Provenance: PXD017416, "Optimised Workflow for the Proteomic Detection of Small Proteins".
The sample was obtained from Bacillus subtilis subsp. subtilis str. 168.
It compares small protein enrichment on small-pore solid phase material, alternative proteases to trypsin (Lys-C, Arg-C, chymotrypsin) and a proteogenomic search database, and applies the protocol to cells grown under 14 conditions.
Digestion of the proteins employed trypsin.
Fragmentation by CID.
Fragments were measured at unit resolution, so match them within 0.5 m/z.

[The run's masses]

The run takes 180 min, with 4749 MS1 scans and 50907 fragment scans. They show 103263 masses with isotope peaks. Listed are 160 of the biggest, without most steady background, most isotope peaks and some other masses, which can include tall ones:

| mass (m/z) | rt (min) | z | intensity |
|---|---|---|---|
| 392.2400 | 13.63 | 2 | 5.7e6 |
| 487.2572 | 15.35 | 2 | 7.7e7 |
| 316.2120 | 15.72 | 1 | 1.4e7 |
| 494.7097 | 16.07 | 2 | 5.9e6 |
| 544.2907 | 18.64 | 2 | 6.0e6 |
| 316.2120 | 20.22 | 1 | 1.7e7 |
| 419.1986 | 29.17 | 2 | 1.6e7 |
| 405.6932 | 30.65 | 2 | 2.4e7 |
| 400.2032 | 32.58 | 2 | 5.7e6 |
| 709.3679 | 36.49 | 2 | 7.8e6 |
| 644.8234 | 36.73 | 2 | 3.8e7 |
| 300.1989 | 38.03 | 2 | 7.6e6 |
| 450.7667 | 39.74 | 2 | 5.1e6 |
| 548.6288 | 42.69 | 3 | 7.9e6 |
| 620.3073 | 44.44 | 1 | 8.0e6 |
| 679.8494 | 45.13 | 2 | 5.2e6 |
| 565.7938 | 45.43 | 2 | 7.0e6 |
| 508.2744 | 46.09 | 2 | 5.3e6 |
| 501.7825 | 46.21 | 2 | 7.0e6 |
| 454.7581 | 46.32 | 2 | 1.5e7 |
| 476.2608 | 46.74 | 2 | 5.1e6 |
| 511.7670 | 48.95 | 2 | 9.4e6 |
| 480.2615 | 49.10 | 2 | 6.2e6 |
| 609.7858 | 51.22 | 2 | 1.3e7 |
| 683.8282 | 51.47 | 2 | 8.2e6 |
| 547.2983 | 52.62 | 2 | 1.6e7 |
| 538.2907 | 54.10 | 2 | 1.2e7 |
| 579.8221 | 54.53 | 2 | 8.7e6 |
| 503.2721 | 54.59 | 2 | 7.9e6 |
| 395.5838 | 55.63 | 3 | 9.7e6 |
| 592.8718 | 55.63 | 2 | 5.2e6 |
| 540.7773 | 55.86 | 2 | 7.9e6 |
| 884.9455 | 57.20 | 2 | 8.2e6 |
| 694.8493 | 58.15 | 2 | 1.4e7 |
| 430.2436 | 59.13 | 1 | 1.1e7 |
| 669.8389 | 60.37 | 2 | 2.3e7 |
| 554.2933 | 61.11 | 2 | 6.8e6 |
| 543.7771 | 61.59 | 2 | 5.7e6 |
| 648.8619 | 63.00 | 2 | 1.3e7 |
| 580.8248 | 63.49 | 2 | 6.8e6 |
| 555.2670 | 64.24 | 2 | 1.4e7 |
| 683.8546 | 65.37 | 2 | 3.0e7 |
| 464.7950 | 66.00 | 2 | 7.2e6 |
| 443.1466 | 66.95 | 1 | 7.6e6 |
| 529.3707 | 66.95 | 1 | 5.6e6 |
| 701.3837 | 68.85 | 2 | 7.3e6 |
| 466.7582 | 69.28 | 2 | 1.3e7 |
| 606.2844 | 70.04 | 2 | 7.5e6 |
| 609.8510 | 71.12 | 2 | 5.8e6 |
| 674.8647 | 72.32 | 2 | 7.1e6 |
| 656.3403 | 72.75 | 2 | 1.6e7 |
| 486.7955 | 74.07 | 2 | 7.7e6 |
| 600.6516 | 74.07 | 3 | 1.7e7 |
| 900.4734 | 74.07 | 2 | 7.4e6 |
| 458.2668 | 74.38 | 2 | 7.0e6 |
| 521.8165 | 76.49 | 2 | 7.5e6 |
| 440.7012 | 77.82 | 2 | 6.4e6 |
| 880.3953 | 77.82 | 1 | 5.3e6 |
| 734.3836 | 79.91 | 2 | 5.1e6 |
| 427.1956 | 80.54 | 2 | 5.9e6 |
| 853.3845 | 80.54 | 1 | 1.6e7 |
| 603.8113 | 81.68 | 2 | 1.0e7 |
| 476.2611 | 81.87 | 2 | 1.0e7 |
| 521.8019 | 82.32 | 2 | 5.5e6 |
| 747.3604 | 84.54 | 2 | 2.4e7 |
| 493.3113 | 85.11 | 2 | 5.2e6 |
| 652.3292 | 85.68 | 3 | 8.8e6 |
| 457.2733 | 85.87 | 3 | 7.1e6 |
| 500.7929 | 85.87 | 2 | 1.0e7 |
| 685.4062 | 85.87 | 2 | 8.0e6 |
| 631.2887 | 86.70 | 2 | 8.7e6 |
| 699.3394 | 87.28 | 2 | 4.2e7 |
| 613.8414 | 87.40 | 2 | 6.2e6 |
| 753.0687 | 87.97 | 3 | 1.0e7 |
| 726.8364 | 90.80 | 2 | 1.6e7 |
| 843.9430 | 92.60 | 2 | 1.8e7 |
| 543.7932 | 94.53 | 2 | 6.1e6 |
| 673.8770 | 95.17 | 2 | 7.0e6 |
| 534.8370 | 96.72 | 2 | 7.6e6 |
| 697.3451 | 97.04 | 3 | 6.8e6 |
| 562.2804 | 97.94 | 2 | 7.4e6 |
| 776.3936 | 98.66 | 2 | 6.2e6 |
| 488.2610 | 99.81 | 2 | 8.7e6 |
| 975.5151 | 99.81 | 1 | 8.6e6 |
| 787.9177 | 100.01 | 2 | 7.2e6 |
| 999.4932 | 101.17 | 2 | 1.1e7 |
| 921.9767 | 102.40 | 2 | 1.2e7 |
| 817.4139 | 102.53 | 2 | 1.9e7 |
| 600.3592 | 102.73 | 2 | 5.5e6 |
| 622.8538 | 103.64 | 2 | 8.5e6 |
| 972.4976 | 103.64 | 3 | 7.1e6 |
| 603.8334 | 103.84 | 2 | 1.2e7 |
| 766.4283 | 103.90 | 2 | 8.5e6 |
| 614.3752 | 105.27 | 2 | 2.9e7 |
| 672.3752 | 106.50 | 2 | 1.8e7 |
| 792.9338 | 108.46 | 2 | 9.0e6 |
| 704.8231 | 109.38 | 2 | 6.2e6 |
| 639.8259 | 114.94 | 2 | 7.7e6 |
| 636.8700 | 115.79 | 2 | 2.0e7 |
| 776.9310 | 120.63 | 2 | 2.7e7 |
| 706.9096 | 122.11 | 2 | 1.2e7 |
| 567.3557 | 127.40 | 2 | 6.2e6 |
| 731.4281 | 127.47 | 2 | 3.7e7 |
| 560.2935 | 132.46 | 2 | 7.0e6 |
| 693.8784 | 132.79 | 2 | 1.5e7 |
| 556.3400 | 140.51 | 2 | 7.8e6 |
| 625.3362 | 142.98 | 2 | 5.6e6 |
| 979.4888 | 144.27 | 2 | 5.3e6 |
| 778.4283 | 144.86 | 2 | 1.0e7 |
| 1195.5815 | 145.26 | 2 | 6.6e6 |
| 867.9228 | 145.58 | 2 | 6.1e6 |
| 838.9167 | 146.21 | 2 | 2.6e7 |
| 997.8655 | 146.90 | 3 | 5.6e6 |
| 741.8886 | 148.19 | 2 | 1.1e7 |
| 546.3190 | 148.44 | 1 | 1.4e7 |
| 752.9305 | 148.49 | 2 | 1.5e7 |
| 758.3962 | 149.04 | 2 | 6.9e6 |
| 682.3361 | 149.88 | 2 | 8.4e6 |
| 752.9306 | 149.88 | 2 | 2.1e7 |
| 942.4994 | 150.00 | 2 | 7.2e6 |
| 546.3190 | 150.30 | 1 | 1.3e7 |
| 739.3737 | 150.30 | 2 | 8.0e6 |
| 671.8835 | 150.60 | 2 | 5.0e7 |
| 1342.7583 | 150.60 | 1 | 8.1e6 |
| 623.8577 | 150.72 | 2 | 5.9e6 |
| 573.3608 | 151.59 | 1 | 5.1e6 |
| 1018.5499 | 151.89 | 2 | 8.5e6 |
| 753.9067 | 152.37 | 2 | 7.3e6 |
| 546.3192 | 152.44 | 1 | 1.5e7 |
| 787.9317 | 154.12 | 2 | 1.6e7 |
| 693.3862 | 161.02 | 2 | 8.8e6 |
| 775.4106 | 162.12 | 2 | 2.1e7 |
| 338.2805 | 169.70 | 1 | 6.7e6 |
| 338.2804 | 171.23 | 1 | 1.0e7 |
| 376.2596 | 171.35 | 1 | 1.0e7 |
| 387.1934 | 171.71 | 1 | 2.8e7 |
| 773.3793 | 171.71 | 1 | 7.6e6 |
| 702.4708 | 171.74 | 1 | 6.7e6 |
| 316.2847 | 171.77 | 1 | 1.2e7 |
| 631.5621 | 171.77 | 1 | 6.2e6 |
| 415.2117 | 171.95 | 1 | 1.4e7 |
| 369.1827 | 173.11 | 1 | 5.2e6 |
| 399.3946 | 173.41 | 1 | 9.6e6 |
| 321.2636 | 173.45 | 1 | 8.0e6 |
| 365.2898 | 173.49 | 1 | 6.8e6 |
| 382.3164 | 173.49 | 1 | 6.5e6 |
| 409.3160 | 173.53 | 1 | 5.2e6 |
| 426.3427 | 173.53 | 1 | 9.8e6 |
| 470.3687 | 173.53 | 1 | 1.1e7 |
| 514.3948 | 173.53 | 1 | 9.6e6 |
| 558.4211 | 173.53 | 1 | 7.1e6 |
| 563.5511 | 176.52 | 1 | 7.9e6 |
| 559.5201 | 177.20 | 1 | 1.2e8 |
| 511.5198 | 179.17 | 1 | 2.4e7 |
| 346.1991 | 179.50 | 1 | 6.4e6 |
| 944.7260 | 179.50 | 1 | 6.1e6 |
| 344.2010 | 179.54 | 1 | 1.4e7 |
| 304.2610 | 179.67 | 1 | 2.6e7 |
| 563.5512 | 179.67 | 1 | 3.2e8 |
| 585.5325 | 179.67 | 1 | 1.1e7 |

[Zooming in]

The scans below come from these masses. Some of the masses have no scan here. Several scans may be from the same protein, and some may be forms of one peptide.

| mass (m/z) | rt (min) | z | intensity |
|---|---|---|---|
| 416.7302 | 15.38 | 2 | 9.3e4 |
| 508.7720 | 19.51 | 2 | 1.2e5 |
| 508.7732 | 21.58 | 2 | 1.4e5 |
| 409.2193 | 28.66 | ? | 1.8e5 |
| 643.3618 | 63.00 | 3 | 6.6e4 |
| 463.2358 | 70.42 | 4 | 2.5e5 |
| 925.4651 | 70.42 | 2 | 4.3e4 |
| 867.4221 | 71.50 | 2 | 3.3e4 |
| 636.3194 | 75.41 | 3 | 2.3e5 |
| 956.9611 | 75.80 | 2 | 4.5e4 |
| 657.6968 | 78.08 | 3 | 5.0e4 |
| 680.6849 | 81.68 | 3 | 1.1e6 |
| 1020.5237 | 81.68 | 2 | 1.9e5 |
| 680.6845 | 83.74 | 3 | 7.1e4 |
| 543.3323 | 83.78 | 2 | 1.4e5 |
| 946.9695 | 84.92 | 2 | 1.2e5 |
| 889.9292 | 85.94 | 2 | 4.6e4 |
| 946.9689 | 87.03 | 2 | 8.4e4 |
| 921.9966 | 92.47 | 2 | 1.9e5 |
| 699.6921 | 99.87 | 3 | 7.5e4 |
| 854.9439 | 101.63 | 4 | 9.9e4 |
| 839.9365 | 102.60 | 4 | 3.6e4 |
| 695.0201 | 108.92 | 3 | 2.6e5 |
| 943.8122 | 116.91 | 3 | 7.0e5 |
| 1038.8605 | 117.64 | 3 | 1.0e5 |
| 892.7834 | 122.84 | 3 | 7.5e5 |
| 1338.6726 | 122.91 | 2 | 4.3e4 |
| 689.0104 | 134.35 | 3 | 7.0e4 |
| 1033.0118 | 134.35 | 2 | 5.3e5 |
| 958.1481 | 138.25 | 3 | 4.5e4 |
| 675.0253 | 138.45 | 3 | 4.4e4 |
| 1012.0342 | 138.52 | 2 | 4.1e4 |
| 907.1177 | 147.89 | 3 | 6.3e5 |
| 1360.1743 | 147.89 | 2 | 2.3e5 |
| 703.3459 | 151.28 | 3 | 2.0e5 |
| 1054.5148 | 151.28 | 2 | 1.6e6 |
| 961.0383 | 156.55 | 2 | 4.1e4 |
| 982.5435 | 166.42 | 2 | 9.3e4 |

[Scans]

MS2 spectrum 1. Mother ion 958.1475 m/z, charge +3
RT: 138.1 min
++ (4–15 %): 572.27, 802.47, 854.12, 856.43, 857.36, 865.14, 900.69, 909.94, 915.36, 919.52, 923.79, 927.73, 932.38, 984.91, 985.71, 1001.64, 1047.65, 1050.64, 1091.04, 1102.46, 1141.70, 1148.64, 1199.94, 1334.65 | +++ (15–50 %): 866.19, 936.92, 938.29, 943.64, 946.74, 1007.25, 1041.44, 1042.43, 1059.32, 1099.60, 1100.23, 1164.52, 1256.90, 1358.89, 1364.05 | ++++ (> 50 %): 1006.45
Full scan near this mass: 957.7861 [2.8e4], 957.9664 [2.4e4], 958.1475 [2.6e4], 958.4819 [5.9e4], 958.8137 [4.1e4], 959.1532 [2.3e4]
Peptide: [Carbamyl]-LGFNAEPVRLGQVNGETQYALDYFK 80%
Protein: Manganese-dependent inorganic pyrophosphatase (ppaC, P37487), if the peptide is right
Identified fragments:
1358.89,y24²⁺
1099.60,y19²⁺
1059.32,b19²⁺
1164.52,y20²⁺
1256.90,y22²⁺
1364.05,b24²⁺
1199.94,y21²⁺ or b22-H2O²⁺
1148.64,y9
919.52,y7
854.12,b16-H2O²⁺
1001.64,y17²⁺
1334.65,y11
572.27,y4
923.79,y16²⁺
1047.65,y8

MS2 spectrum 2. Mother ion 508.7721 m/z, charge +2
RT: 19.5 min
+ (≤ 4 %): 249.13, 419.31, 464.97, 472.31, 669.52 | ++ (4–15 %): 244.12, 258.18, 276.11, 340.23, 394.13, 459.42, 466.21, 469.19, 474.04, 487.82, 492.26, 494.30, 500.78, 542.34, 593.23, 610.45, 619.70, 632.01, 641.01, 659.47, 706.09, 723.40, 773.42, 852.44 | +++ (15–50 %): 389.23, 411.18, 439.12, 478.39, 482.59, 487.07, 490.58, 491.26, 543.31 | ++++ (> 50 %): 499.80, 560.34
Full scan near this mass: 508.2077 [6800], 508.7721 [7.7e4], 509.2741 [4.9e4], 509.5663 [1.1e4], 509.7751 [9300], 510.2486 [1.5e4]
Peptide: ENNVK[Carbamyl]IEK 90%
Protein: Manganese-dependent inorganic pyrophosphatase (ppaC, P37487)
Identified fragments:
499.80,precursor-H2O²⁺
560.34,y4
439.12,b4-H2O
543.31,y4-NH3
389.23,y3
276.11,y2
773.42,y6
659.47,y5
723.40,b6-H2O
340.23,b3-H2O
852.44,b7-H2O
244.12,b2
258.18,y2-H2O
542.34,y4-H2O

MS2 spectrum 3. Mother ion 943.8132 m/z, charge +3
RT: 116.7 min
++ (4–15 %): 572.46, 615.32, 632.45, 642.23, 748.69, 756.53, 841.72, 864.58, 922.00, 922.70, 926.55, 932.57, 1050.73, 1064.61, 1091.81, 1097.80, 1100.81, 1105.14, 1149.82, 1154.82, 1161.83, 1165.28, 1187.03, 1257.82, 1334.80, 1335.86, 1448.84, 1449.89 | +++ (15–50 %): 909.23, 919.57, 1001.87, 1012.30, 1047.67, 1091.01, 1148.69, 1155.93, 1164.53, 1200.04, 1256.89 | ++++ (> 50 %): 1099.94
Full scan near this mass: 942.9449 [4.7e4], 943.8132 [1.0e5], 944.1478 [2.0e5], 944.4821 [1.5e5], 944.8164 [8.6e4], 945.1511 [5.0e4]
Peptide: LGFNAEPVRLGQVNGETQYALDYFK 99%
Protein: Manganese-dependent inorganic pyrophosphatase (ppaC, P37487)
Identified fragments:
1099.94,y19²⁺
1164.53,y20²⁺
1200.04,y21²⁺
1148.69,y9
1256.89,y22²⁺
1001.87,y17²⁺
919.57,y7
1047.67,y8
1334.80,y11
748.69,b14²⁺
756.53,y6
1448.84,y12
572.46,y4
841.72,b16²⁺
1149.82,y9 M+1
1154.82,b11
632.45,b6
642.23,b12²⁺
615.32,b6-NH3
1097.80,b10
1335.86,y11 M+1

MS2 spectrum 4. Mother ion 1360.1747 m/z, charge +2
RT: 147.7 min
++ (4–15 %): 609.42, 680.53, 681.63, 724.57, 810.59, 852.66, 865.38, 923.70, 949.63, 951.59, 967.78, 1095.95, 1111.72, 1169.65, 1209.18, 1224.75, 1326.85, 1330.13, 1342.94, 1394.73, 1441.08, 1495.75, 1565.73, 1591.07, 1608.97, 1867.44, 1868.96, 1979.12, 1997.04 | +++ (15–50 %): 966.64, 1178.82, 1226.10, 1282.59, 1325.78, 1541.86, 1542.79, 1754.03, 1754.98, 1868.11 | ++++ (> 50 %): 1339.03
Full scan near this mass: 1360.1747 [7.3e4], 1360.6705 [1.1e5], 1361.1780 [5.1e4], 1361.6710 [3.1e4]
Peptide: [Carbamyl]-ILIFGHQNPDTDTIC[Carbamidomethyl]SAIAYADLK 80%
Protein: Manganese-dependent inorganic pyrophosphatase (ppaC, P37487), if the peptide is right
Identified fragments:
1282.59,y23²⁺
1754.03,y16
1868.11,y17
1325.78,y12
966.64,b8
1754.98,y16 M+1
1541.86,y14
1178.82,b10
1542.79,y14 M+1
1868.96,y17 M+1
680.53,y6
852.66,b7
1111.72,y10
609.42,y5
1608.97,b14
1394.73,b12
1095.95,y20²⁺
1979.12,y18-NH3
1326.85,y12 M+1
1591.07,b14-H2O
949.63,b8-NH3
967.78,b8 M+1
681.63,y6 M+1
951.59,y9
1224.75,y11
1495.75,b13
724.57,b6

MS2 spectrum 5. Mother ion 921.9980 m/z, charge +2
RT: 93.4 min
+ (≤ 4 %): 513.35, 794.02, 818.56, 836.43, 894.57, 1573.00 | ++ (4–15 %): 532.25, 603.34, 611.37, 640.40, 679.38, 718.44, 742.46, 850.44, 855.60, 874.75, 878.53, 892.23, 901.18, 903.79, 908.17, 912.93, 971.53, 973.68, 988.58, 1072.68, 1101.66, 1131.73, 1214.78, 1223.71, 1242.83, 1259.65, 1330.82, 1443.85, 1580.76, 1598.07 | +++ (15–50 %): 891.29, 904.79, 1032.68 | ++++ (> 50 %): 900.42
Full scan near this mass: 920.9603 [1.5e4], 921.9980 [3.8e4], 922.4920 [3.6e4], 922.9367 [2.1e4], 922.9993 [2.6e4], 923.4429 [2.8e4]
Peptide: [Carbamyl]-KVEIAQVNTVDIEDVK 80%; or K[Carbamyl]VEIAQVNTVDIEDVK 10%
The site of the modification is ambiguous.
Protein: Manganese-dependent inorganic pyrophosphatase (ppaC, P37487)
Identified fragments, taking the likeliest candidate:
1032.68,y9
1330.82,y12
1259.65,y11
1131.73,y10
912.93,precursor-H2O²⁺
718.44,y6
1443.85,y13
1223.71,b11-NH3
603.34,y5
1242.83,y11-NH3
513.35,b4
1573.00,y14

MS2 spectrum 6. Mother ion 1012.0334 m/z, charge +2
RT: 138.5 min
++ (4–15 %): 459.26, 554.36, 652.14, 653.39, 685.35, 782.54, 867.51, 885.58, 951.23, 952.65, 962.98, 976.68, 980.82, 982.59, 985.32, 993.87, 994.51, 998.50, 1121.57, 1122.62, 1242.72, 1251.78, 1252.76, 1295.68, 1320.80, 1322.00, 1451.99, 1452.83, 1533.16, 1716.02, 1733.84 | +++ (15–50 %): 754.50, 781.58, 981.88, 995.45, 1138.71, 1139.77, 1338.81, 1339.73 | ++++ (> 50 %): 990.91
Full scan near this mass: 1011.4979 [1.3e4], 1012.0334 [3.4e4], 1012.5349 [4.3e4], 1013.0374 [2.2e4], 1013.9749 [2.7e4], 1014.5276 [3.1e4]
Peptide: TVEELISLDAK[Carbamyl]EFTLGSK 40%
Protein: Manganese-dependent inorganic pyrophosphatase (ppaC, P37487), if the peptide is right
Identified fragments:
1138.71,y10
1338.81,y12
1339.73,y12 M+1
1139.77,y10 M+1
754.50,b7-H2O
781.58,y7
1251.78,y11
1121.57,y10-NH3
1252.76,y11 M+1
685.35,b6
782.54,y7 M+1
867.51,b8-H2O
554.36,b5-H2O
952.65,y8
982.59,b9-H2O
885.58,b8
1122.62,y10-NH3 M+1
1451.99,y13
459.26,b4
1320.80,y12-H2O
1242.72,b11
1452.83,y13 M+1
1716.02,b15-NH3

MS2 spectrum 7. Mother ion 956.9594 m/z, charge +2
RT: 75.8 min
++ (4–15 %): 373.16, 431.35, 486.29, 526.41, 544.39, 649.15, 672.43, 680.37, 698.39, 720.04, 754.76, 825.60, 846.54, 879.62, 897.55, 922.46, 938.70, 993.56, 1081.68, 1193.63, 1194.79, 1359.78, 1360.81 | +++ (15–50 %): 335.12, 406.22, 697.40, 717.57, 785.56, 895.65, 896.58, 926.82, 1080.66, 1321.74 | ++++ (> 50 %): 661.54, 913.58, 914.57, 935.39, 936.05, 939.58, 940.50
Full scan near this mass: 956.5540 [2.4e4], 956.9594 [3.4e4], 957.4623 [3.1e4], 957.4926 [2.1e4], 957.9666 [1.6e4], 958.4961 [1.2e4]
Peptide: [Carbamyl]-GYAAADGAISFEAQRNTK 90%
Protein: DNA-entry nuclease inhibitor (nin, P12669)
Identified fragments:
661.54,y12²⁺
1080.66,y9
1321.74,y12
335.12,b3
406.22,b4
717.57,y6
1081.68,y9 M+1
1193.63,y10
649.15,b7
993.56,y8
1194.79,y10 M+1
846.54,y7
825.60,y16²⁺
754.76,y14²⁺

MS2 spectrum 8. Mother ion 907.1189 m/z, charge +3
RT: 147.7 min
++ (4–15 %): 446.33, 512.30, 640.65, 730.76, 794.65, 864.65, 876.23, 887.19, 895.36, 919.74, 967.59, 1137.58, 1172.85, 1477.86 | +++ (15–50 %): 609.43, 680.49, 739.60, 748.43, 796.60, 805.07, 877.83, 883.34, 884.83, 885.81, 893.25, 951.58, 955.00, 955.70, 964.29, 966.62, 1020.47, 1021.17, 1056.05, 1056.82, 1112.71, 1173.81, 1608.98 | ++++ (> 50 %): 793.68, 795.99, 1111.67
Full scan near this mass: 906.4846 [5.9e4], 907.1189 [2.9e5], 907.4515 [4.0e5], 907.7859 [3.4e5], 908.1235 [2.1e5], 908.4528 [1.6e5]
Peptide: [Carbamyl]-ILIFGHQNPDTDTIC[Carbamidomethyl]SAIAYADLK 25%
Protein: Manganese-dependent inorganic pyrophosphatase (ppaC, P37487), if the peptide is right
Identified fragments:
1111.67,y10
795.99,b14-H2O²⁺
793.68,y7
680.49,y6
955.00,b17-H2O²⁺
1020.47,b18²⁺
739.60,b13-H2O²⁺
966.62,b8
1112.71,y10 M+1
748.43,b13²⁺
1056.05,b19²⁺
609.43,y5
805.07,b14²⁺
951.58,y9
964.29,b17²⁺
884.83,b15²⁺
877.83,y16²⁺
1608.98,b14
919.74,b16-H2O²⁺
967.59,b8 M+1
1137.58,b20²⁺
730.76,y20³⁺
864.65,y8
446.33,y4
794.65,y7 M+1
640.65,b11²⁺
1477.86,b13-H2O
876.23,b15-H2O²⁺

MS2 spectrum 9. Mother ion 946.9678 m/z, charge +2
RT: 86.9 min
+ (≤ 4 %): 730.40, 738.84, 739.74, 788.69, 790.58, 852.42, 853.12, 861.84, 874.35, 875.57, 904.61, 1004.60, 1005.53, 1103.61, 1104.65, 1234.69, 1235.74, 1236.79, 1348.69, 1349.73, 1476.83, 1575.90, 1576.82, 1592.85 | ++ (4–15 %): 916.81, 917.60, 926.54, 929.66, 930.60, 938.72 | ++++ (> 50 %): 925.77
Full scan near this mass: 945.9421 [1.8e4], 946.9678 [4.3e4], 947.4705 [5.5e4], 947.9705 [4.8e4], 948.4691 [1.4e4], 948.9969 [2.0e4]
Peptide: RQENFAEEVMNQVK[Carbamyl]K 30%; or RQENFAEEVMNQVKK[Carbamyl] 10%
The site of the modification is ambiguous.
Protein: Elongation factor Ts (tsf, P80700), if the peptide is right
Identified fragments, taking the likeliest candidate:
1575.90,b13
1103.61,b9
1576.82,b13 M+1
1004.60,b8
1234.69,b10
875.57,b7
1235.74,b10 M+1
788.69,b13²⁺
1476.83,b12
1104.65,b9 M+1
790.58,y6
1005.53,b8 M+1

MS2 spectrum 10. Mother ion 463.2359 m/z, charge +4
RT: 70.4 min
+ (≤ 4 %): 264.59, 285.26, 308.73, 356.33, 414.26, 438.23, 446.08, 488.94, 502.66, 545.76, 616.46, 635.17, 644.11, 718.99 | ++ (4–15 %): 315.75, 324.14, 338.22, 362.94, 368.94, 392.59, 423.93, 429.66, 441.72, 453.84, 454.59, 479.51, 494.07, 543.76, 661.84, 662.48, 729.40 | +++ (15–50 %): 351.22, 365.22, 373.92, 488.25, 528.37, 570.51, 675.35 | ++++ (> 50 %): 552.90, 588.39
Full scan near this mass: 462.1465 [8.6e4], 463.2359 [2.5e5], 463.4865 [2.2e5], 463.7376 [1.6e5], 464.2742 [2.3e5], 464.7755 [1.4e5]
Peptide: RQENFAEEVMNQVKK 99%
Protein: Elongation factor Ts (tsf, P80700)
Identified fragments:
552.90,y9²⁺
588.39,y10²⁺
373.92,b6²⁺
488.25,y8²⁺
528.37,b4
675.35,b5
338.22,b5²⁺
423.93,y7²⁺
661.84,y11²⁺
392.59,y10³⁺
356.33,y3-H2O
718.99,y12²⁺
414.26,b3
616.46,y5
285.26,b2
438.23,b7²⁺

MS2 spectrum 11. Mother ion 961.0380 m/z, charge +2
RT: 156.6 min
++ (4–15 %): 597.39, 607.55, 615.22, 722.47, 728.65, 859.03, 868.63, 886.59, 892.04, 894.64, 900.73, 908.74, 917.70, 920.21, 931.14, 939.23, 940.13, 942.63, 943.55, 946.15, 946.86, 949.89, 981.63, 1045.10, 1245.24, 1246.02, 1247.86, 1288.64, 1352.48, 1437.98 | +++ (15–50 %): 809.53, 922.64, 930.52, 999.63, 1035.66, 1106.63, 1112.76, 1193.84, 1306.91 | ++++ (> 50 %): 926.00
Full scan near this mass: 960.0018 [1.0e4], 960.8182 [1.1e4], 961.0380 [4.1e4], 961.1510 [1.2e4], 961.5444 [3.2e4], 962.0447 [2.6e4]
Peptide: EIAGLMLSAIISDSLLFK 99%
Protein: Manganese-dependent inorganic pyrophosphatase (ppaC, P37487)
Identified fragments:
1193.84,y11
1035.66,y9
809.53,y7
922.64,y8
1106.63,y10
1306.91,y12
999.63,b10
1112.76,b11
722.47,y6
1437.98,y13
886.59,b9
597.39,b6-H2O
868.63,b9-H2O
981.63,b10-H2O
728.65,b7
607.55,y5

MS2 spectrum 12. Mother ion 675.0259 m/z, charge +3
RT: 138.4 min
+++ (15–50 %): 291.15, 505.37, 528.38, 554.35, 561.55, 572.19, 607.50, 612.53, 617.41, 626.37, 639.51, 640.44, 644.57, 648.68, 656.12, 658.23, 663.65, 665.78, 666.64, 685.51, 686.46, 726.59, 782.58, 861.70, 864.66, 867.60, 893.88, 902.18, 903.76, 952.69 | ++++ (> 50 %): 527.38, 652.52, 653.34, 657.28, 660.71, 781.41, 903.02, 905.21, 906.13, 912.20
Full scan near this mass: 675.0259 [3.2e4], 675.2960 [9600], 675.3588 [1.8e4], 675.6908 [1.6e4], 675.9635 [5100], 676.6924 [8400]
Peptide: TVEELISLDAK[Carbamyl]EFTLGSK 90%
Protein: Manganese-dependent inorganic pyrophosphatase (ppaC, P37487)
Identified fragments:
912.20,y16²⁺
652.52,y6
781.41,y7
527.38,b10-H2O²⁺
685.51,b6
626.37,y11²⁺
782.58,y7 M+1
952.69,y8
554.35,b5-H2O
505.37,y5
726.59,y13²⁺
291.15,y3

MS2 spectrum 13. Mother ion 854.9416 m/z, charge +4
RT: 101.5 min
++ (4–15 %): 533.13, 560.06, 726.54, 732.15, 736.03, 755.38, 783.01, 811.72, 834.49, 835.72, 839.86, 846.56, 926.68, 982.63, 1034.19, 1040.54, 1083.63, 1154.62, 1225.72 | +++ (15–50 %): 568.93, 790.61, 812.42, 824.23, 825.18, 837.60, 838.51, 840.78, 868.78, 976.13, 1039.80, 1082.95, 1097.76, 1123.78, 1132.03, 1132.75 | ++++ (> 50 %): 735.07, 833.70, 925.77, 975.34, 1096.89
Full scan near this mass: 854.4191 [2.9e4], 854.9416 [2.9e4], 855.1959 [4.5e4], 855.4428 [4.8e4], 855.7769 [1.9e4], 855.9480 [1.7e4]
Peptide: [Carbamyl]-QESPRLVETAANEVNGVILVDHNERQQSIK 25%
Protein: Manganese-dependent inorganic pyrophosphatase (ppaC, P37487), if the peptide is right
Identified fragments:
975.34,y17²⁺
925.77,y16²⁺
1096.89,y19²⁺
735.07,b13²⁺
1039.80,y18²⁺ or y28³⁺
1082.95,y29³⁺
868.78,y15²⁺
790.61,y13²⁺
1132.03,y20²⁺
1083.63,b9
1154.62,b10
755.38,y20³⁺
982.63,b8
1225.72,b11

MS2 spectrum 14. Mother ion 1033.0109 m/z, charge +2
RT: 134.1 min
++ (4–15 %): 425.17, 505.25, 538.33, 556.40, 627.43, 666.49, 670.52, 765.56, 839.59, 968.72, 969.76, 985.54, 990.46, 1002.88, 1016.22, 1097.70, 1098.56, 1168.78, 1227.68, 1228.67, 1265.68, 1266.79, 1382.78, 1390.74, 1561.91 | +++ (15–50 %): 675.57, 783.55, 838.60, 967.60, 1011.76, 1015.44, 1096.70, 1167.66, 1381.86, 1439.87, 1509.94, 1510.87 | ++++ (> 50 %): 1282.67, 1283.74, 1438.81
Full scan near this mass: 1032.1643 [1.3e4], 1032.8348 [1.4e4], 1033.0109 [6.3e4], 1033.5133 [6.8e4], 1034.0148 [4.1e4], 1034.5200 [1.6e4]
Peptide: ELAEIAGVDAEEYGLNMLK 99%
Protein: Manganese-dependent inorganic pyrophosphatase (ppaC, P37487)
Identified fragments:
1282.67,y11
1438.81,y13
1283.74,y11 M+1
1439.87,y13 M+1
1509.94,y14
1510.87,y14 M+1
838.60,y7
1167.66,y10
1096.70,y9
783.55,b8
967.60,y8
675.57,y6
1381.86,y12
1168.78,y10 M+1
1097.70,y9 M+1
1382.78,y12 M+1
666.49,b7-H2O
839.59,y7 M+1
538.33,b5-H2O
505.25,y4
627.43,b6
1227.68,b12
1265.68,y11-NH3
765.56,b8-H2O
425.17,b4-H2O
1228.67,b12 M+1
1390.74,b13
1266.79,y11-NH3 M+1
556.40,b5

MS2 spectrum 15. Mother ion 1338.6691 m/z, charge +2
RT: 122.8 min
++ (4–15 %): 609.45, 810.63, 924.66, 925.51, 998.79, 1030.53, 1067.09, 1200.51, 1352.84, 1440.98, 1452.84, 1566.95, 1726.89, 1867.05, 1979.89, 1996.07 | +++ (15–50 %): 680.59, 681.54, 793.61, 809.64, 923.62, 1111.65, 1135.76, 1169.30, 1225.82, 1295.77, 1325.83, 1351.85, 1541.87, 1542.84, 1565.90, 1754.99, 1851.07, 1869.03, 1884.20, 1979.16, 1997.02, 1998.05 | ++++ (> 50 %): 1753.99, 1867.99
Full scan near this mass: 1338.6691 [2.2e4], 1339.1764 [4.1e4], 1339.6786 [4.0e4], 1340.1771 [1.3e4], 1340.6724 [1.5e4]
Peptide: ILIFGHQNPDTDTIC[Carbamidomethyl]SAIAYADLK 99%
Protein: Manganese-dependent inorganic pyrophosphatase (ppaC, P37487)
Identified fragments:
1753.99,y16
1867.99,y17
1997.02,b18
1169.30,y21²⁺
923.62,b8
1541.87,y14
1754.99,y16 M+1
1869.03,y17 M+1
680.59,y6
1998.05,b18 M+1
809.64,b7
1111.65,y10
1135.76,b10
1565.90,b14
1325.83,y12
1542.84,y14 M+1
1979.16,b18-H2O
793.61,y7
681.54,b6
1351.85,b12
1851.07,y17-NH3
1225.82,y22²⁺
924.66,b8 M+1
998.79,y18²⁺
1996.07,y18
1067.09,y19²⁺
609.45,y5
1566.95,b14 M+1
810.63,b7 M+1
1440.98,y13
1867.05,b17-NH3
1452.84,b13
1352.84,b12 M+1

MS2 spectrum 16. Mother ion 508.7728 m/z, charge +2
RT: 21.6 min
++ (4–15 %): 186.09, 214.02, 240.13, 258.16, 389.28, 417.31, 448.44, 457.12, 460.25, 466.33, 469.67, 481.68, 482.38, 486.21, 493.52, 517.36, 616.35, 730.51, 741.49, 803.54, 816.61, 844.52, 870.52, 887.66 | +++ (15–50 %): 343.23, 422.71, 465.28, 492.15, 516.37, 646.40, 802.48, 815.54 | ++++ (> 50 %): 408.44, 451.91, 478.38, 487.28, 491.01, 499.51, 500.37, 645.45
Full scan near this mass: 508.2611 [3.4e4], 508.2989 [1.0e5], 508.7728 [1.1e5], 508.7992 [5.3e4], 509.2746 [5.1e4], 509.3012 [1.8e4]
Peptide: [Carbamyl]-ENNVKIEK 80%
Protein: Manganese-dependent inorganic pyrophosphatase (ppaC, P37487), if the peptide is right
Identified fragments:
499.51,precursor-H2O²⁺
422.71,y7²⁺
389.28,y3
258.16,y2-H2O
844.52,y7
616.35,y5
730.51,y6
870.52,b7
741.49,b6
482.38,b4-H2O

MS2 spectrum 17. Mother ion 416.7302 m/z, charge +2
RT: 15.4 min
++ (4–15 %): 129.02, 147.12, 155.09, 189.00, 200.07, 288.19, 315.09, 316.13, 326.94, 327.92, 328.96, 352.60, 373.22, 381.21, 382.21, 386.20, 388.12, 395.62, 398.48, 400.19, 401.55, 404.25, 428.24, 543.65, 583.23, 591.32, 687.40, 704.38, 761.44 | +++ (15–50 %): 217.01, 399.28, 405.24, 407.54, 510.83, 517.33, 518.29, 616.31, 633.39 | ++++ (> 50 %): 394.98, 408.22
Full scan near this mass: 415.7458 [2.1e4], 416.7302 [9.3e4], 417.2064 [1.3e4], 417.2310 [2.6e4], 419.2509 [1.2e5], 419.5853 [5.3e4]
Peptide: AGADLSK[Carbamyl]K 85%
Protein: Manganese-dependent inorganic pyrophosphatase (ppaC, P37487)
Identified fragments:
616.31,y5-NH3
407.54,precursor-H2O²⁺
405.24,y3
633.39,y5
518.29,y4
315.09,b4
352.60,y6²⁺
704.38,y6
381.21,y7²⁺
428.24,b5
200.07,b3
129.02,b2
388.12,y3-NH3
687.40,y6-NH3
761.44,y7
147.12,y1

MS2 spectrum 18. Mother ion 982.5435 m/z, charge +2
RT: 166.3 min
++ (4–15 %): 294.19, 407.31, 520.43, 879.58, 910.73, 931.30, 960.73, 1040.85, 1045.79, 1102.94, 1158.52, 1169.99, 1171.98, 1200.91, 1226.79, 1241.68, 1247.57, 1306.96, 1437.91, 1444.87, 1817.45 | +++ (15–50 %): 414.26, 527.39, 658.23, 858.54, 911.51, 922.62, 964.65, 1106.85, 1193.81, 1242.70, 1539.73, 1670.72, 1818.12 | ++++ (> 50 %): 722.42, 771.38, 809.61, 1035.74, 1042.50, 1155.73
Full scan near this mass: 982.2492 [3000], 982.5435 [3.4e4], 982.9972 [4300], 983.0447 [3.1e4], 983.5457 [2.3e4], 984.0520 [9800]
Relative to scan 11, the neutral mass is about 43.01 Da heavier. The peaks in common include scan 11's y6, y7, y8, y9, y10, y11, y12 and y13. Shifted by that mass: that scan's b7 to 771.38, b10 to 1042.50, b11 to 1155.73.
Peptide: [Carbamyl]-EIAGLMLSAIISDSLLFK 90%
Protein: Manganese-dependent inorganic pyrophosphatase (ppaC, P37487)
Identified fragments:
809.61,y7
722.42,y6
1035.74,y9
1155.73,b11
771.38,b7
1042.50,b10
1670.72,b16
922.62,y8
1242.70,b12
911.51,b9-H2O
658.23,b6
1193.81,y11
1106.85,y10
1818.12,b17
1539.73,b15-H2O
527.39,b5
858.54,b8
414.26,b4
1437.91,y13
1306.96,y12
407.31,y3
520.43,y4
294.19,y2
1444.87,b14

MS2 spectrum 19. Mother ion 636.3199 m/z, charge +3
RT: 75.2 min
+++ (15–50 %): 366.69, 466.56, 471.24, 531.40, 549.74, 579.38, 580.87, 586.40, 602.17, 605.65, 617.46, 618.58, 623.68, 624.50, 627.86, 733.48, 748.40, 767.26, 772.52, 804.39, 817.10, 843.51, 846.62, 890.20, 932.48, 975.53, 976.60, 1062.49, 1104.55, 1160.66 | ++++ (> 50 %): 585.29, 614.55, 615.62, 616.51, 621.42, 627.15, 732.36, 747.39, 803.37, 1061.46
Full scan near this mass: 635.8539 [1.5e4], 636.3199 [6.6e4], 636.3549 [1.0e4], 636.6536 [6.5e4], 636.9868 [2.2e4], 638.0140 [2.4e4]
Against scan 10, this peptide measures about 57.02 Da heavier. Moved by the same mass, divided by the ion's charge: that scan's b3 to 471.24, b4 to 585.29, b5 to 732.36, b5²⁺ to 366.69, b7²⁺ to 466.56.
Peptide: [Carbamidomethyl]-RQENFAEEVMNQVKK 65%
Protein: Elongation factor Ts (tsf, P80700), if the peptide is right
Identified fragments:
747.39,y6
732.36,b5
803.37,b6
585.29,b4
1061.46,b8
846.62,y7
932.48,b7
975.53,y8
366.69,b5²⁺
767.26,b12²⁺
1104.55,y9
748.40,y6 M+1
580.87,b9²⁺
531.40,b8²⁺
817.10,b13²⁺
586.40,b4 M+1
1160.66,b9
804.39,b6 M+1
466.56,b7²⁺
733.48,b5 M+1
1062.49,b8 M+1
579.38,y10-H2O²⁺
471.24,b3
976.60,y8 M+1

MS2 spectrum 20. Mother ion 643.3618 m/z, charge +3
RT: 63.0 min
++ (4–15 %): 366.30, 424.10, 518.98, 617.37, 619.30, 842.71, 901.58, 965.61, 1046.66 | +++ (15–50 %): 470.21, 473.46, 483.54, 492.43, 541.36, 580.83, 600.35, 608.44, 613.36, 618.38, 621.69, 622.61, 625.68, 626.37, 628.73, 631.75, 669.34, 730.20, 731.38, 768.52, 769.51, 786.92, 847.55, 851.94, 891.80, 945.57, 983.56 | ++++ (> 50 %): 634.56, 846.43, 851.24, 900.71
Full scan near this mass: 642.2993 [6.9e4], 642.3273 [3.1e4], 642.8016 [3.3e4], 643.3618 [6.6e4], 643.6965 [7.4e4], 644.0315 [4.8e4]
Peptide: KVEIAQVNTVDIEDVKK 99%
Protein: Manganese-dependent inorganic pyrophosphatase (ppaC, P37487)
Identified fragments:
846.43,y7
900.71,y16²⁺
851.24,y15²⁺
847.55,y7 M+1
492.43,b9²⁺
731.38,y6
983.56,b9
768.52,b7
473.46,y8²⁺
470.21,b4
669.34,b6
945.57,y8
618.38,y5
786.92,y14²⁺
730.20,y13²⁺
580.83,y10²⁺
541.36,b5
600.35,y5-H2O
769.51,b7 M+1
366.30,y6²⁺
1046.66,y9

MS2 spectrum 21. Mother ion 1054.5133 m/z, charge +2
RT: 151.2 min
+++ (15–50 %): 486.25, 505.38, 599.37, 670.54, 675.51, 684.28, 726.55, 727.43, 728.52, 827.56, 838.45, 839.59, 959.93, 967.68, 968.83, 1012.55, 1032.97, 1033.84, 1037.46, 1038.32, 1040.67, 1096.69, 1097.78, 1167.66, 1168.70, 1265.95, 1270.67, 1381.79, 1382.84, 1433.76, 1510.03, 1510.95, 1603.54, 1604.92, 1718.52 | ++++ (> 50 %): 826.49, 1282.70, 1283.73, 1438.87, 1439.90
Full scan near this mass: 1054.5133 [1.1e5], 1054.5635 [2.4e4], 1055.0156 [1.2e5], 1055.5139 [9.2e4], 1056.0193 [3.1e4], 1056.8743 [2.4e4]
Compared with scan 14, the neutral mass is about 43.00 Da heavier. Shared peaks include scan 14's y6, y7, y8, y9, y10, y11, y12 and y13. Shifted by that mass: that scan's b5 to 599.37, b6 to 670.54, b8 to 826.49, b12 to 1270.67, b13 to 1433.76.
Peptide: [Carbamyl]-ELAEIAGVDAEEYGLNMLK 90%
Protein: Manganese-dependent inorganic pyrophosphatase (ppaC, P37487)
Identified fragments:
826.49,b8
1282.70,y11
1283.73,y11 M+1
1438.87,y13
1439.90,y13 M+1
727.43,b7
967.68,y8
838.45,y7
505.38,y4
670.54,b6
599.37,b5
675.51,y6
486.25,b4
1096.69,y9
827.56,b8 M+1
1433.76,b13
1167.66,y10
1381.79,y12
1012.55,b10
1097.78,y9 M+1
1270.67,b12

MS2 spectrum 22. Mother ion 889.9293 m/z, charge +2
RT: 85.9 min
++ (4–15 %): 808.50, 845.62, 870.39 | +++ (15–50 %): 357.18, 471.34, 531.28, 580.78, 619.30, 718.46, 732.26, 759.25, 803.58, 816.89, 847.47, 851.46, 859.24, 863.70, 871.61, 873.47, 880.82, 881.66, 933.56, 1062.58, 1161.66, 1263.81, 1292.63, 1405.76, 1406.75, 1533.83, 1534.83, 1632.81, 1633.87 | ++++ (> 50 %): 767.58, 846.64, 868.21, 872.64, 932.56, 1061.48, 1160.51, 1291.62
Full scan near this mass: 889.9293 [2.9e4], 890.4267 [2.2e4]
Peptide: [Carbamidomethyl]-RQENFAEEVMNQVK 50%; or RQE[Carbamidomethyl]NFAEEVMNQVK 5%
The site of the modification is ambiguous.
Protein: Elongation factor Ts (tsf, P80700), if the peptide is right
Identified fragments, taking the likeliest candidate:
1061.48,b8
1160.51,b9
1291.62,b10
932.56,b7
767.58,b12²⁺
803.58,b6
1161.66,b9 M+1
1405.76,b11
531.28,b8²⁺
1062.58,b8 M+1
718.46,y6
880.82,precursor-H2O²⁺
933.56,b7 M+1
1292.63,b10 M+1
1632.81,b13
847.47,y7
471.34,b3
1533.83,b12
1534.83,b12 M+1
1406.75,b11 M+1
732.26,b5
357.18,y3-NH3
1633.87,b13 M+1
619.30,y5
816.89,b13²⁺
580.78,b9²⁺

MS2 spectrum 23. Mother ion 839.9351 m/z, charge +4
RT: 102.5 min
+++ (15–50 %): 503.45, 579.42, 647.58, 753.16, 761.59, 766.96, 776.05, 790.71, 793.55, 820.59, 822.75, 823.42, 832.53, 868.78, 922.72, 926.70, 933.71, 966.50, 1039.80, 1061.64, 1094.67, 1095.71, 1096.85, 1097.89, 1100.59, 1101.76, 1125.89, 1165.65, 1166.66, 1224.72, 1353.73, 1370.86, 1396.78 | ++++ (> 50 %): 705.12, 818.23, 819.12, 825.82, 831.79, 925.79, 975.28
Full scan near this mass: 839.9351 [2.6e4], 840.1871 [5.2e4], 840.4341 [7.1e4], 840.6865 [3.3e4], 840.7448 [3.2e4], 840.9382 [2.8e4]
Peptide: [Gln->pyro-Glu]-QESPRLVETAANEVNGVILVDHNERQQSIK 90%
Protein: Manganese-dependent inorganic pyrophosphatase (ppaC, P37487)
Identified fragments:
925.79,y16²⁺
975.28,y17²⁺
705.12,b13²⁺
790.71,y13²⁺
1096.85,y19²⁺
868.78,y15²⁺
579.42,y15³⁺
1165.65,b11
1100.59,b21-H2O²⁺
1094.67,b10
793.55,b7
922.72,b8
1353.73,y11
1039.80,y18²⁺ or y28³⁺
1095.71,b10 M+1
1166.66,b11 M+1

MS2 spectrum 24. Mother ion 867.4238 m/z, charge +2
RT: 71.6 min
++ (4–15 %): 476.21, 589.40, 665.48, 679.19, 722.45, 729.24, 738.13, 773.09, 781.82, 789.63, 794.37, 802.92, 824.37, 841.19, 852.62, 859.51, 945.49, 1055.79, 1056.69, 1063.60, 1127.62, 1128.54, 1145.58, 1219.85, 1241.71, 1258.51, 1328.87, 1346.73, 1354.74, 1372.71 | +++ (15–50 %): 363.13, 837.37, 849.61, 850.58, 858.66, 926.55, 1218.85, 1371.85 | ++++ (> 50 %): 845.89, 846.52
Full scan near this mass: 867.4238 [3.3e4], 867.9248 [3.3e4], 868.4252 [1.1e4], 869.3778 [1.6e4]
Peptide: [Carbamyl]-SEQQYEHSILISEK 75%
Protein: Immunity protein YwqK (ywqK, P96723), if the peptide is right
Identified fragments:
858.66,precursor-H2O²⁺
926.55,y8
1218.85,y10
1371.85,b11
363.13,y3
1258.51,b10
789.63,y7
1055.79,y9
1328.87,y11-H2O
1219.85,y10 M+1
589.40,y5
1354.74,b11-NH3
738.13,y12²⁺
1056.69,y9 M+1
1145.58,b9
1372.71,b11 M+1
679.19,b5
1241.71,b10-NH3
1127.62,b9-H2O
476.21,y4
945.49,b7
1346.73,y11

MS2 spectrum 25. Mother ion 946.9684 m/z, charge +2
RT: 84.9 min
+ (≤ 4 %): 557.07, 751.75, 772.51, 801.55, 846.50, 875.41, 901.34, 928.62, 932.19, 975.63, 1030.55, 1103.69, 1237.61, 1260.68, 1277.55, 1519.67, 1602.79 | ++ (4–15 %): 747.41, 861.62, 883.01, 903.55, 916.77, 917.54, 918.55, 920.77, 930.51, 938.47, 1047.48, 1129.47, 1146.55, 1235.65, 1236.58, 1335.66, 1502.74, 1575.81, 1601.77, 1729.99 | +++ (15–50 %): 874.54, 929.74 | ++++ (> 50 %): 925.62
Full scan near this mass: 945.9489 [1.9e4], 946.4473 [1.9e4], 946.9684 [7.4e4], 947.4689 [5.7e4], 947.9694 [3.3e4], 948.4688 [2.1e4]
Peptide: [Carbamyl]-RQENFAEEVMNQVKK 30%
Protein: Elongation factor Ts (tsf, P80700), if the peptide is right
Identified fragments:
1601.77,b13-NH3
1129.47,b9-NH3
1729.99,b14-NH3
1502.74,b12-NH3
1047.48,b8
918.55,b7
1146.55,b9
747.41,y6
901.34,b7-NH3
1030.55,b8-NH3
846.50,y7
1260.68,b10-NH3
1277.55,b10
975.63,y8
772.51,b6-NH3
1519.67,b12
1602.79,b13-NH3 M+1

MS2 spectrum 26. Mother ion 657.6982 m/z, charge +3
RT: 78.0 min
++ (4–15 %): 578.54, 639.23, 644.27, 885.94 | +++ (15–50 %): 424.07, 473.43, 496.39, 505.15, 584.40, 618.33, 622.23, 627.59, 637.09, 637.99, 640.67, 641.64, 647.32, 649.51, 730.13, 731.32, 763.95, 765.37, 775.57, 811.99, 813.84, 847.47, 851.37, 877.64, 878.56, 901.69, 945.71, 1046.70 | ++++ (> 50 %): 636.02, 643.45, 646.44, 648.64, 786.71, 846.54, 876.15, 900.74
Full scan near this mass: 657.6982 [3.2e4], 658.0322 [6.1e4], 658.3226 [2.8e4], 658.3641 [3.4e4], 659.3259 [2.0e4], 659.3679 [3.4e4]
Relative to scan 20, the neutral mass is about 43.01 Da heavier. The peaks in common include that scan's y7, y8, y8²⁺, y9, y13²⁺, y14²⁺, y15²⁺ and y16²⁺. Shifted by that mass: that scan's b5 to 584.40.
Peptide: [Carbamyl]-KVEIAQVNTVDIEDVKK 65%; or K[Carbamyl]VEIAQVNTVDIEDVKK 25%
The site of the modification is ambiguous.
Protein: Manganese-dependent inorganic pyrophosphatase (ppaC, P37487)
Identified fragments, taking the likeliest candidate:
900.74,y16²⁺
846.54,y7
786.71,y14²⁺
730.13,y13²⁺
584.40,b5
851.37,y15²⁺
618.33,y5
424.07,y7²⁺
847.47,y7 M+1
945.71,y8
473.43,y8²⁺
1046.70,y9
496.39,b4-NH3

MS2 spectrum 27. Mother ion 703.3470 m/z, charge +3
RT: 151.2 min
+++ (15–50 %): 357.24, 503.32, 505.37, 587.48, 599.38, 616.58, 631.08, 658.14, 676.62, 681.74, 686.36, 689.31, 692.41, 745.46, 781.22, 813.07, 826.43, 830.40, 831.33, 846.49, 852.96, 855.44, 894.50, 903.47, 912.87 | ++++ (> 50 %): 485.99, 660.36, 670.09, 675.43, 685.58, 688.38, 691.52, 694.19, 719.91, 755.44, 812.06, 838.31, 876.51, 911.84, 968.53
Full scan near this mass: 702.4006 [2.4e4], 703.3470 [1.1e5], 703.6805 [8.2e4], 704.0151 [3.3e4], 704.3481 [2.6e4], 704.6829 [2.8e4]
Same neutral mass as scan 21, in a different charge state and at about the same time. Shared peaks include scan 21's b5, b8, y4, y6 and y7.
Peptide: [Carbamyl]-ELAEIAGVDAEEYGLNMLK 90%
Protein: Manganese-dependent inorganic pyrophosphatase (ppaC, P37487)
Identified fragments:
755.44,y14²⁺
911.84,y17²⁺
876.51,y16²⁺
812.06,y15²⁺
968.53,y18²⁺
719.91,y13²⁺
691.52,y12²⁺
675.43,y6
838.31,y7
599.38,b5
505.37,y4
357.24,b3
676.62,y6 M+1
826.43,b8

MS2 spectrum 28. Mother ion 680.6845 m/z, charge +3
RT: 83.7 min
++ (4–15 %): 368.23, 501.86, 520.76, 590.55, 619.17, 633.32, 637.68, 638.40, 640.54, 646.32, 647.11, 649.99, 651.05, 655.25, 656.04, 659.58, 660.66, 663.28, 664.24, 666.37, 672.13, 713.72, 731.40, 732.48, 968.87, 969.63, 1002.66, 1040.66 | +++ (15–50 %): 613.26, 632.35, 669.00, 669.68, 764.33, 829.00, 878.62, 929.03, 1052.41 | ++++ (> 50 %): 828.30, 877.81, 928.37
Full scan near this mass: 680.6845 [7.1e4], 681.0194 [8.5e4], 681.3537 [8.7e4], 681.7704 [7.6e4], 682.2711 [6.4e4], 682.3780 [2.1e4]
Peptide: NATVQTFVRYEVGEGIEK 90%
Protein: Elongation factor Ts (tsf, P80700)
Identified fragments:
928.37,y16²⁺
877.81,y15²⁺
828.30,y14²⁺
632.35,y6
764.33,y13²⁺
590.55,y10²⁺
731.40,y7
713.72,y12²⁺
655.25,b11²⁺
732.48,y7 M+1
633.32,y6 M+1
646.32,b11-H2O²⁺
619.17,y16³⁺
368.23,b4-H2O

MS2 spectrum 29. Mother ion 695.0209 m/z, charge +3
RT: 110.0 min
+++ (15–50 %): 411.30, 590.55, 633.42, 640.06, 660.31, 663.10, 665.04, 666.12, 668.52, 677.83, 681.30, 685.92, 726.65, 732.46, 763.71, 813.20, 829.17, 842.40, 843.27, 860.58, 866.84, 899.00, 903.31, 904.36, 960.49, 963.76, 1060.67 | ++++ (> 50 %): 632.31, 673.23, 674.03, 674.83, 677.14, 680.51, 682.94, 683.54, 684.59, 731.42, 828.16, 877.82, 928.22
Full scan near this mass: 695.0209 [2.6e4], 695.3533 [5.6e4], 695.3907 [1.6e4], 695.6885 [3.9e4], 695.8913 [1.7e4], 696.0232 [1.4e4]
Relative to scan 28, the neutral mass is about 43.01 Da heavier. The peaks in common include scan 28's y6, y7, y10²⁺, y14²⁺, y15²⁺ and y16²⁺. Moved by the same mass, divided by the ion's charge: that scan's b11²⁺ to 677.14.
Peptide: [Carbamyl]-NATVQTFVRYEVGEGIEK 70%
Protein: Elongation factor Ts (tsf, P80700), if the peptide is right
Identified fragments:
828.16,y14²⁺
677.14,b11²⁺
928.22,y16²⁺
632.31,y6
877.82,y15²⁺
731.42,y7
963.76,y17²⁺
590.55,y10²⁺
640.06,y11²⁺
1060.67,b9
904.36,b8 or b16²⁺
763.71,y13²⁺
732.46,y7 M+1
726.65,b12²⁺
633.42,y6 M+1
860.58,y8
411.30,b4-H2O

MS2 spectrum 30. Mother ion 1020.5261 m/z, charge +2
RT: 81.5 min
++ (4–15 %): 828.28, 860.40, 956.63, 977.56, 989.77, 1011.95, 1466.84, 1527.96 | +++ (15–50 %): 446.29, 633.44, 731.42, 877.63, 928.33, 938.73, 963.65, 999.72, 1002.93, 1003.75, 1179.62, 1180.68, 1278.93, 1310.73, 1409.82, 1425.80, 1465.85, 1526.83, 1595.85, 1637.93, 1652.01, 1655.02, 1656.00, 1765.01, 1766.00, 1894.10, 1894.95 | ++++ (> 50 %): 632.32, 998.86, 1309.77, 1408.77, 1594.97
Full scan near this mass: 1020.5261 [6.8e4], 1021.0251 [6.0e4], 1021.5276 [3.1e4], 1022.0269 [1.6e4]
Same neutral mass as scan 28, in a different charge state, but 2 min earlier. Shared peaks include that scan's y6, y7, y14²⁺, y15²⁺ and y16²⁺.
Peptide: NATVQTFVRYEVGEGIEK 99%
Protein: Elongation factor Ts (tsf, P80700)
Identified fragments:
1309.77,b11
1408.77,b12
1594.97,b14
632.32,y6
1595.85,b14 M+1
1310.73,b11 M+1
446.29,y4
1765.01,b16
1180.68,b10
1179.62,y10
731.42,y7
928.33,y16²⁺
1409.82,b12 M+1
877.63,y15²⁺
1526.83,y13
1766.00,b16 M+1
1655.02,y14
1278.93,y11
938.73,b17-H2O²⁺
1894.10,b17
963.65,y17²⁺
1652.01,b15
1637.93,y14-NH3
633.44,y6 M+1
1465.85,b13
1894.95,b17 M+1
1425.80,y12
1656.00,y14 M+1
1527.96,y13 M+1
1466.84,b13 M+1
1011.95,precursor-H2O²⁺
860.40,y8
828.28,y14²⁺

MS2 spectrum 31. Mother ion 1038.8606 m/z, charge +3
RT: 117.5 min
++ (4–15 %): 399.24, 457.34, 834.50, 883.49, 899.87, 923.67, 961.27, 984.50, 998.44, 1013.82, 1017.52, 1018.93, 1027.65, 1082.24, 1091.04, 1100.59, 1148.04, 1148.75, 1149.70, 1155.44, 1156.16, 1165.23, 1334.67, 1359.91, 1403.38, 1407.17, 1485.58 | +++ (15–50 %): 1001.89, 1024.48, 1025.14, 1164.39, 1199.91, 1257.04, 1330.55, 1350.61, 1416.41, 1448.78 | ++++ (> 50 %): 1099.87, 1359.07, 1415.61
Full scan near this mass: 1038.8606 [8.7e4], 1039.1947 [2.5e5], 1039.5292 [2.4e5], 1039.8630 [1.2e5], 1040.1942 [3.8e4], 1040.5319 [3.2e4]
Against scan 3, this peptide measures about 285.14 Da heavier. Shared peaks include scan 3's y9, y11, y12, y17²⁺, y19²⁺, y20²⁺, y21²⁺ and y22²⁺.
Peptide: [Carbamyl]-NKLGFNAEPVRLGQVNGETQYALDYFK 55%; or NK[Carbamyl]LGFNAEPVRLGQVNGETQYALDYFK 30%
The site of the modification is ambiguous.
Protein: Manganese-dependent inorganic pyrophosphatase (ppaC, P37487)
Identified fragments, taking the likeliest candidate:
1359.07,y24²⁺
1415.61,y25²⁺
1099.87,y19²⁺
1257.04,y22²⁺
1330.55,y23²⁺
1199.91,y21²⁺
1001.89,y17²⁺
1164.39,y20²⁺
1448.78,y12
1334.67,y11
984.50,b18²⁺ or b26-H2O³⁺
1148.75,y9
923.67,y16²⁺
1149.70,y9 M+1
399.24,b3
457.34,y3

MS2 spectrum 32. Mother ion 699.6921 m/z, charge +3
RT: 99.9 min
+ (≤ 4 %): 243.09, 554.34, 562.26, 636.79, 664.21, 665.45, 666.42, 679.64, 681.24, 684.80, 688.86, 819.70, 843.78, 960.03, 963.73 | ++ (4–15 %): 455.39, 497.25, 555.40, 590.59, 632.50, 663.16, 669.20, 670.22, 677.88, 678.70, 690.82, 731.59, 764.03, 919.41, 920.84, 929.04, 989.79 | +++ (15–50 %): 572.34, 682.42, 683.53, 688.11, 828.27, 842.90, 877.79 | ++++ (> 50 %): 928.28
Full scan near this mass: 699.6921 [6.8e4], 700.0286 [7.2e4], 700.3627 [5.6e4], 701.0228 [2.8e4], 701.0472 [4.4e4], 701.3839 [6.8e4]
Relative to scan 30, the neutral mass is about 57.02 Da heavier. Shared peaks include that scan's y6, y14²⁺, y15²⁺, y16²⁺ and y17²⁺.
Peptide: [Carbamidomethyl]-NATVQTFVRYEVGEGIEK 75%
Protein: Elongation factor Ts (tsf, P80700), if the peptide is right
Identified fragments:
928.28,y16²⁺
828.27,y14²⁺
877.79,y15²⁺
590.59,y10²⁺
764.03,y13²⁺
632.50,y6
243.09,b2
554.34,b5-NH3
963.73,y17²⁺

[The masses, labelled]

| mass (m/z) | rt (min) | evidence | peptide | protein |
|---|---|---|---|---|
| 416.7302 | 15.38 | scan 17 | AGADLSK[Carbamyl]K | ppaC |
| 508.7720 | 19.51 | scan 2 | ENNVK[Carbamyl]IEK | ppaC |
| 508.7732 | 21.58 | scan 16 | [Carbamyl]-ENNVKIEK (uncertain) | ppaC, if the peptide is right |
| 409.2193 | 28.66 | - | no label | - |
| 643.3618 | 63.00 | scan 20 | KVEIAQVNTVDIEDVKK | ppaC |
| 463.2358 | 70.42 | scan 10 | RQENFAEEVMNQVKK | tsf |
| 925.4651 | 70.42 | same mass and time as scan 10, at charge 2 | RQENFAEEVMNQVKK | tsf |
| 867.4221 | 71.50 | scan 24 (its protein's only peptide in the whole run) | [Carbamyl]-SEQQYEHSILISEK (uncertain) | ywqK, if the peptide is right (rests on one peptide) |
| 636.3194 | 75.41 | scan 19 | [Carbamidomethyl]-RQENFAEEVMNQVKK (uncertain) | tsf, if the peptide is right |
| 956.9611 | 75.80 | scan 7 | [Carbamyl]-GYAAADGAISFEAQRNTK | nin |
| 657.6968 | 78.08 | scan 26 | [Carbamyl]-KVEIAQVNTVDIEDVKK (site uncertain) | ppaC |
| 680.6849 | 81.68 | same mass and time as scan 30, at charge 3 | NATVQTFVRYEVGEGIEK | tsf |
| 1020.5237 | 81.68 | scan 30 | NATVQTFVRYEVGEGIEK | tsf |
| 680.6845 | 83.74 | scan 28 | NATVQTFVRYEVGEGIEK | tsf |
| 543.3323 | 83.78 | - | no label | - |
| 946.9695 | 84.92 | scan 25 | [Carbamyl]-RQENFAEEVMNQVKK (only a guess) | tsf, if the peptide is right |
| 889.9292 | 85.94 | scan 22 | [Carbamidomethyl]-RQENFAEEVMNQVK (only a guess) | tsf, if the peptide is right |
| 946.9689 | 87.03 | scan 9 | RQENFAEEVMNQVK[Carbamyl]K (only a guess) | tsf, if the peptide is right |
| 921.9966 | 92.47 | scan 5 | [Carbamyl]-KVEIAQVNTVDIEDVK (site uncertain) | ppaC |
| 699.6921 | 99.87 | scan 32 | [Carbamidomethyl]-NATVQTFVRYEVGEGIEK (uncertain) | tsf, if the peptide is right |
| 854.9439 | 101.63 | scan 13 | [Carbamyl]-QESPRLVETAANEVNGVILVDHNERQQSIK (only a guess) | ppaC, if the peptide is right |
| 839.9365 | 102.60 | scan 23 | [Gln->pyro-Glu]-QESPRLVETAANEVNGVILVDHNERQQSIK | ppaC |
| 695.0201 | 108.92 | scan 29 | [Carbamyl]-NATVQTFVRYEVGEGIEK (uncertain) | tsf, if the peptide is right |
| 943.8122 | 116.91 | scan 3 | LGFNAEPVRLGQVNGETQYALDYFK | ppaC |
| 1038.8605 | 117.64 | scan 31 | [Carbamyl]-NKLGFNAEPVRLGQVNGETQYALDYFK (site uncertain) | ppaC |
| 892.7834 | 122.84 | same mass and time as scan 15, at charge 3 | ILIFGHQNPDTDTIC[Carbamidomethyl]SAIAYADLK | ppaC |
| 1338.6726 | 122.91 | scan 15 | ILIFGHQNPDTDTIC[Carbamidomethyl]SAIAYADLK | ppaC |
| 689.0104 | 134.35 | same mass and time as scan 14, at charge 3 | ELAEIAGVDAEEYGLNMLK | ppaC |
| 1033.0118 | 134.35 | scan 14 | ELAEIAGVDAEEYGLNMLK | ppaC |
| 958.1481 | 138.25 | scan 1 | [Carbamyl]-LGFNAEPVRLGQVNGETQYALDYFK (uncertain) | ppaC, if the peptide is right |
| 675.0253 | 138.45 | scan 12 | TVEELISLDAK[Carbamyl]EFTLGSK | ppaC |
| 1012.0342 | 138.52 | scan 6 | TVEELISLDAK[Carbamyl]EFTLGSK (only a guess) | ppaC, if the peptide is right |
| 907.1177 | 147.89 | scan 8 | [Carbamyl]-ILIFGHQNPDTDTIC[Carbamidomethyl]SAIAYADLK (only a guess) | ppaC, if the peptide is right |
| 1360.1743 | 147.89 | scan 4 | [Carbamyl]-ILIFGHQNPDTDTIC[Carbamidomethyl]SAIAYADLK (uncertain) | ppaC, if the peptide is right |
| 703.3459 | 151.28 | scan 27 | [Carbamyl]-ELAEIAGVDAEEYGLNMLK | ppaC |
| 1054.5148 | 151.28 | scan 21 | [Carbamyl]-ELAEIAGVDAEEYGLNMLK | ppaC |
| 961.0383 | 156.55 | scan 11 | EIAGLMLSAIISDSLLFK | ppaC |
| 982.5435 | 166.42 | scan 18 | [Carbamyl]-EIAGLMLSAIISDSLLFK | ppaC |

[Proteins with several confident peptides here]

- Scans 2, 3, 5, 11, 12, 14, 15, 17, 18, 20, 21, 23, 26, 27 and 31: 11 peptides of Manganese-dependent inorganic pyrophosphatase (ppaC, P37487). These scans cover residues 4-84, 129-154 and 168-229 of its 309 residues. Scans 1, 4, 6, 8, 13 and 16 may belong here too.
- Scans 10, 28 and 30: 2 peptides of Elongation factor Ts (tsf, P80700). These scans cover residues 261-293 of its 293 residues. Scans 9, 19, 22, 25, 29 and 32 may belong here too.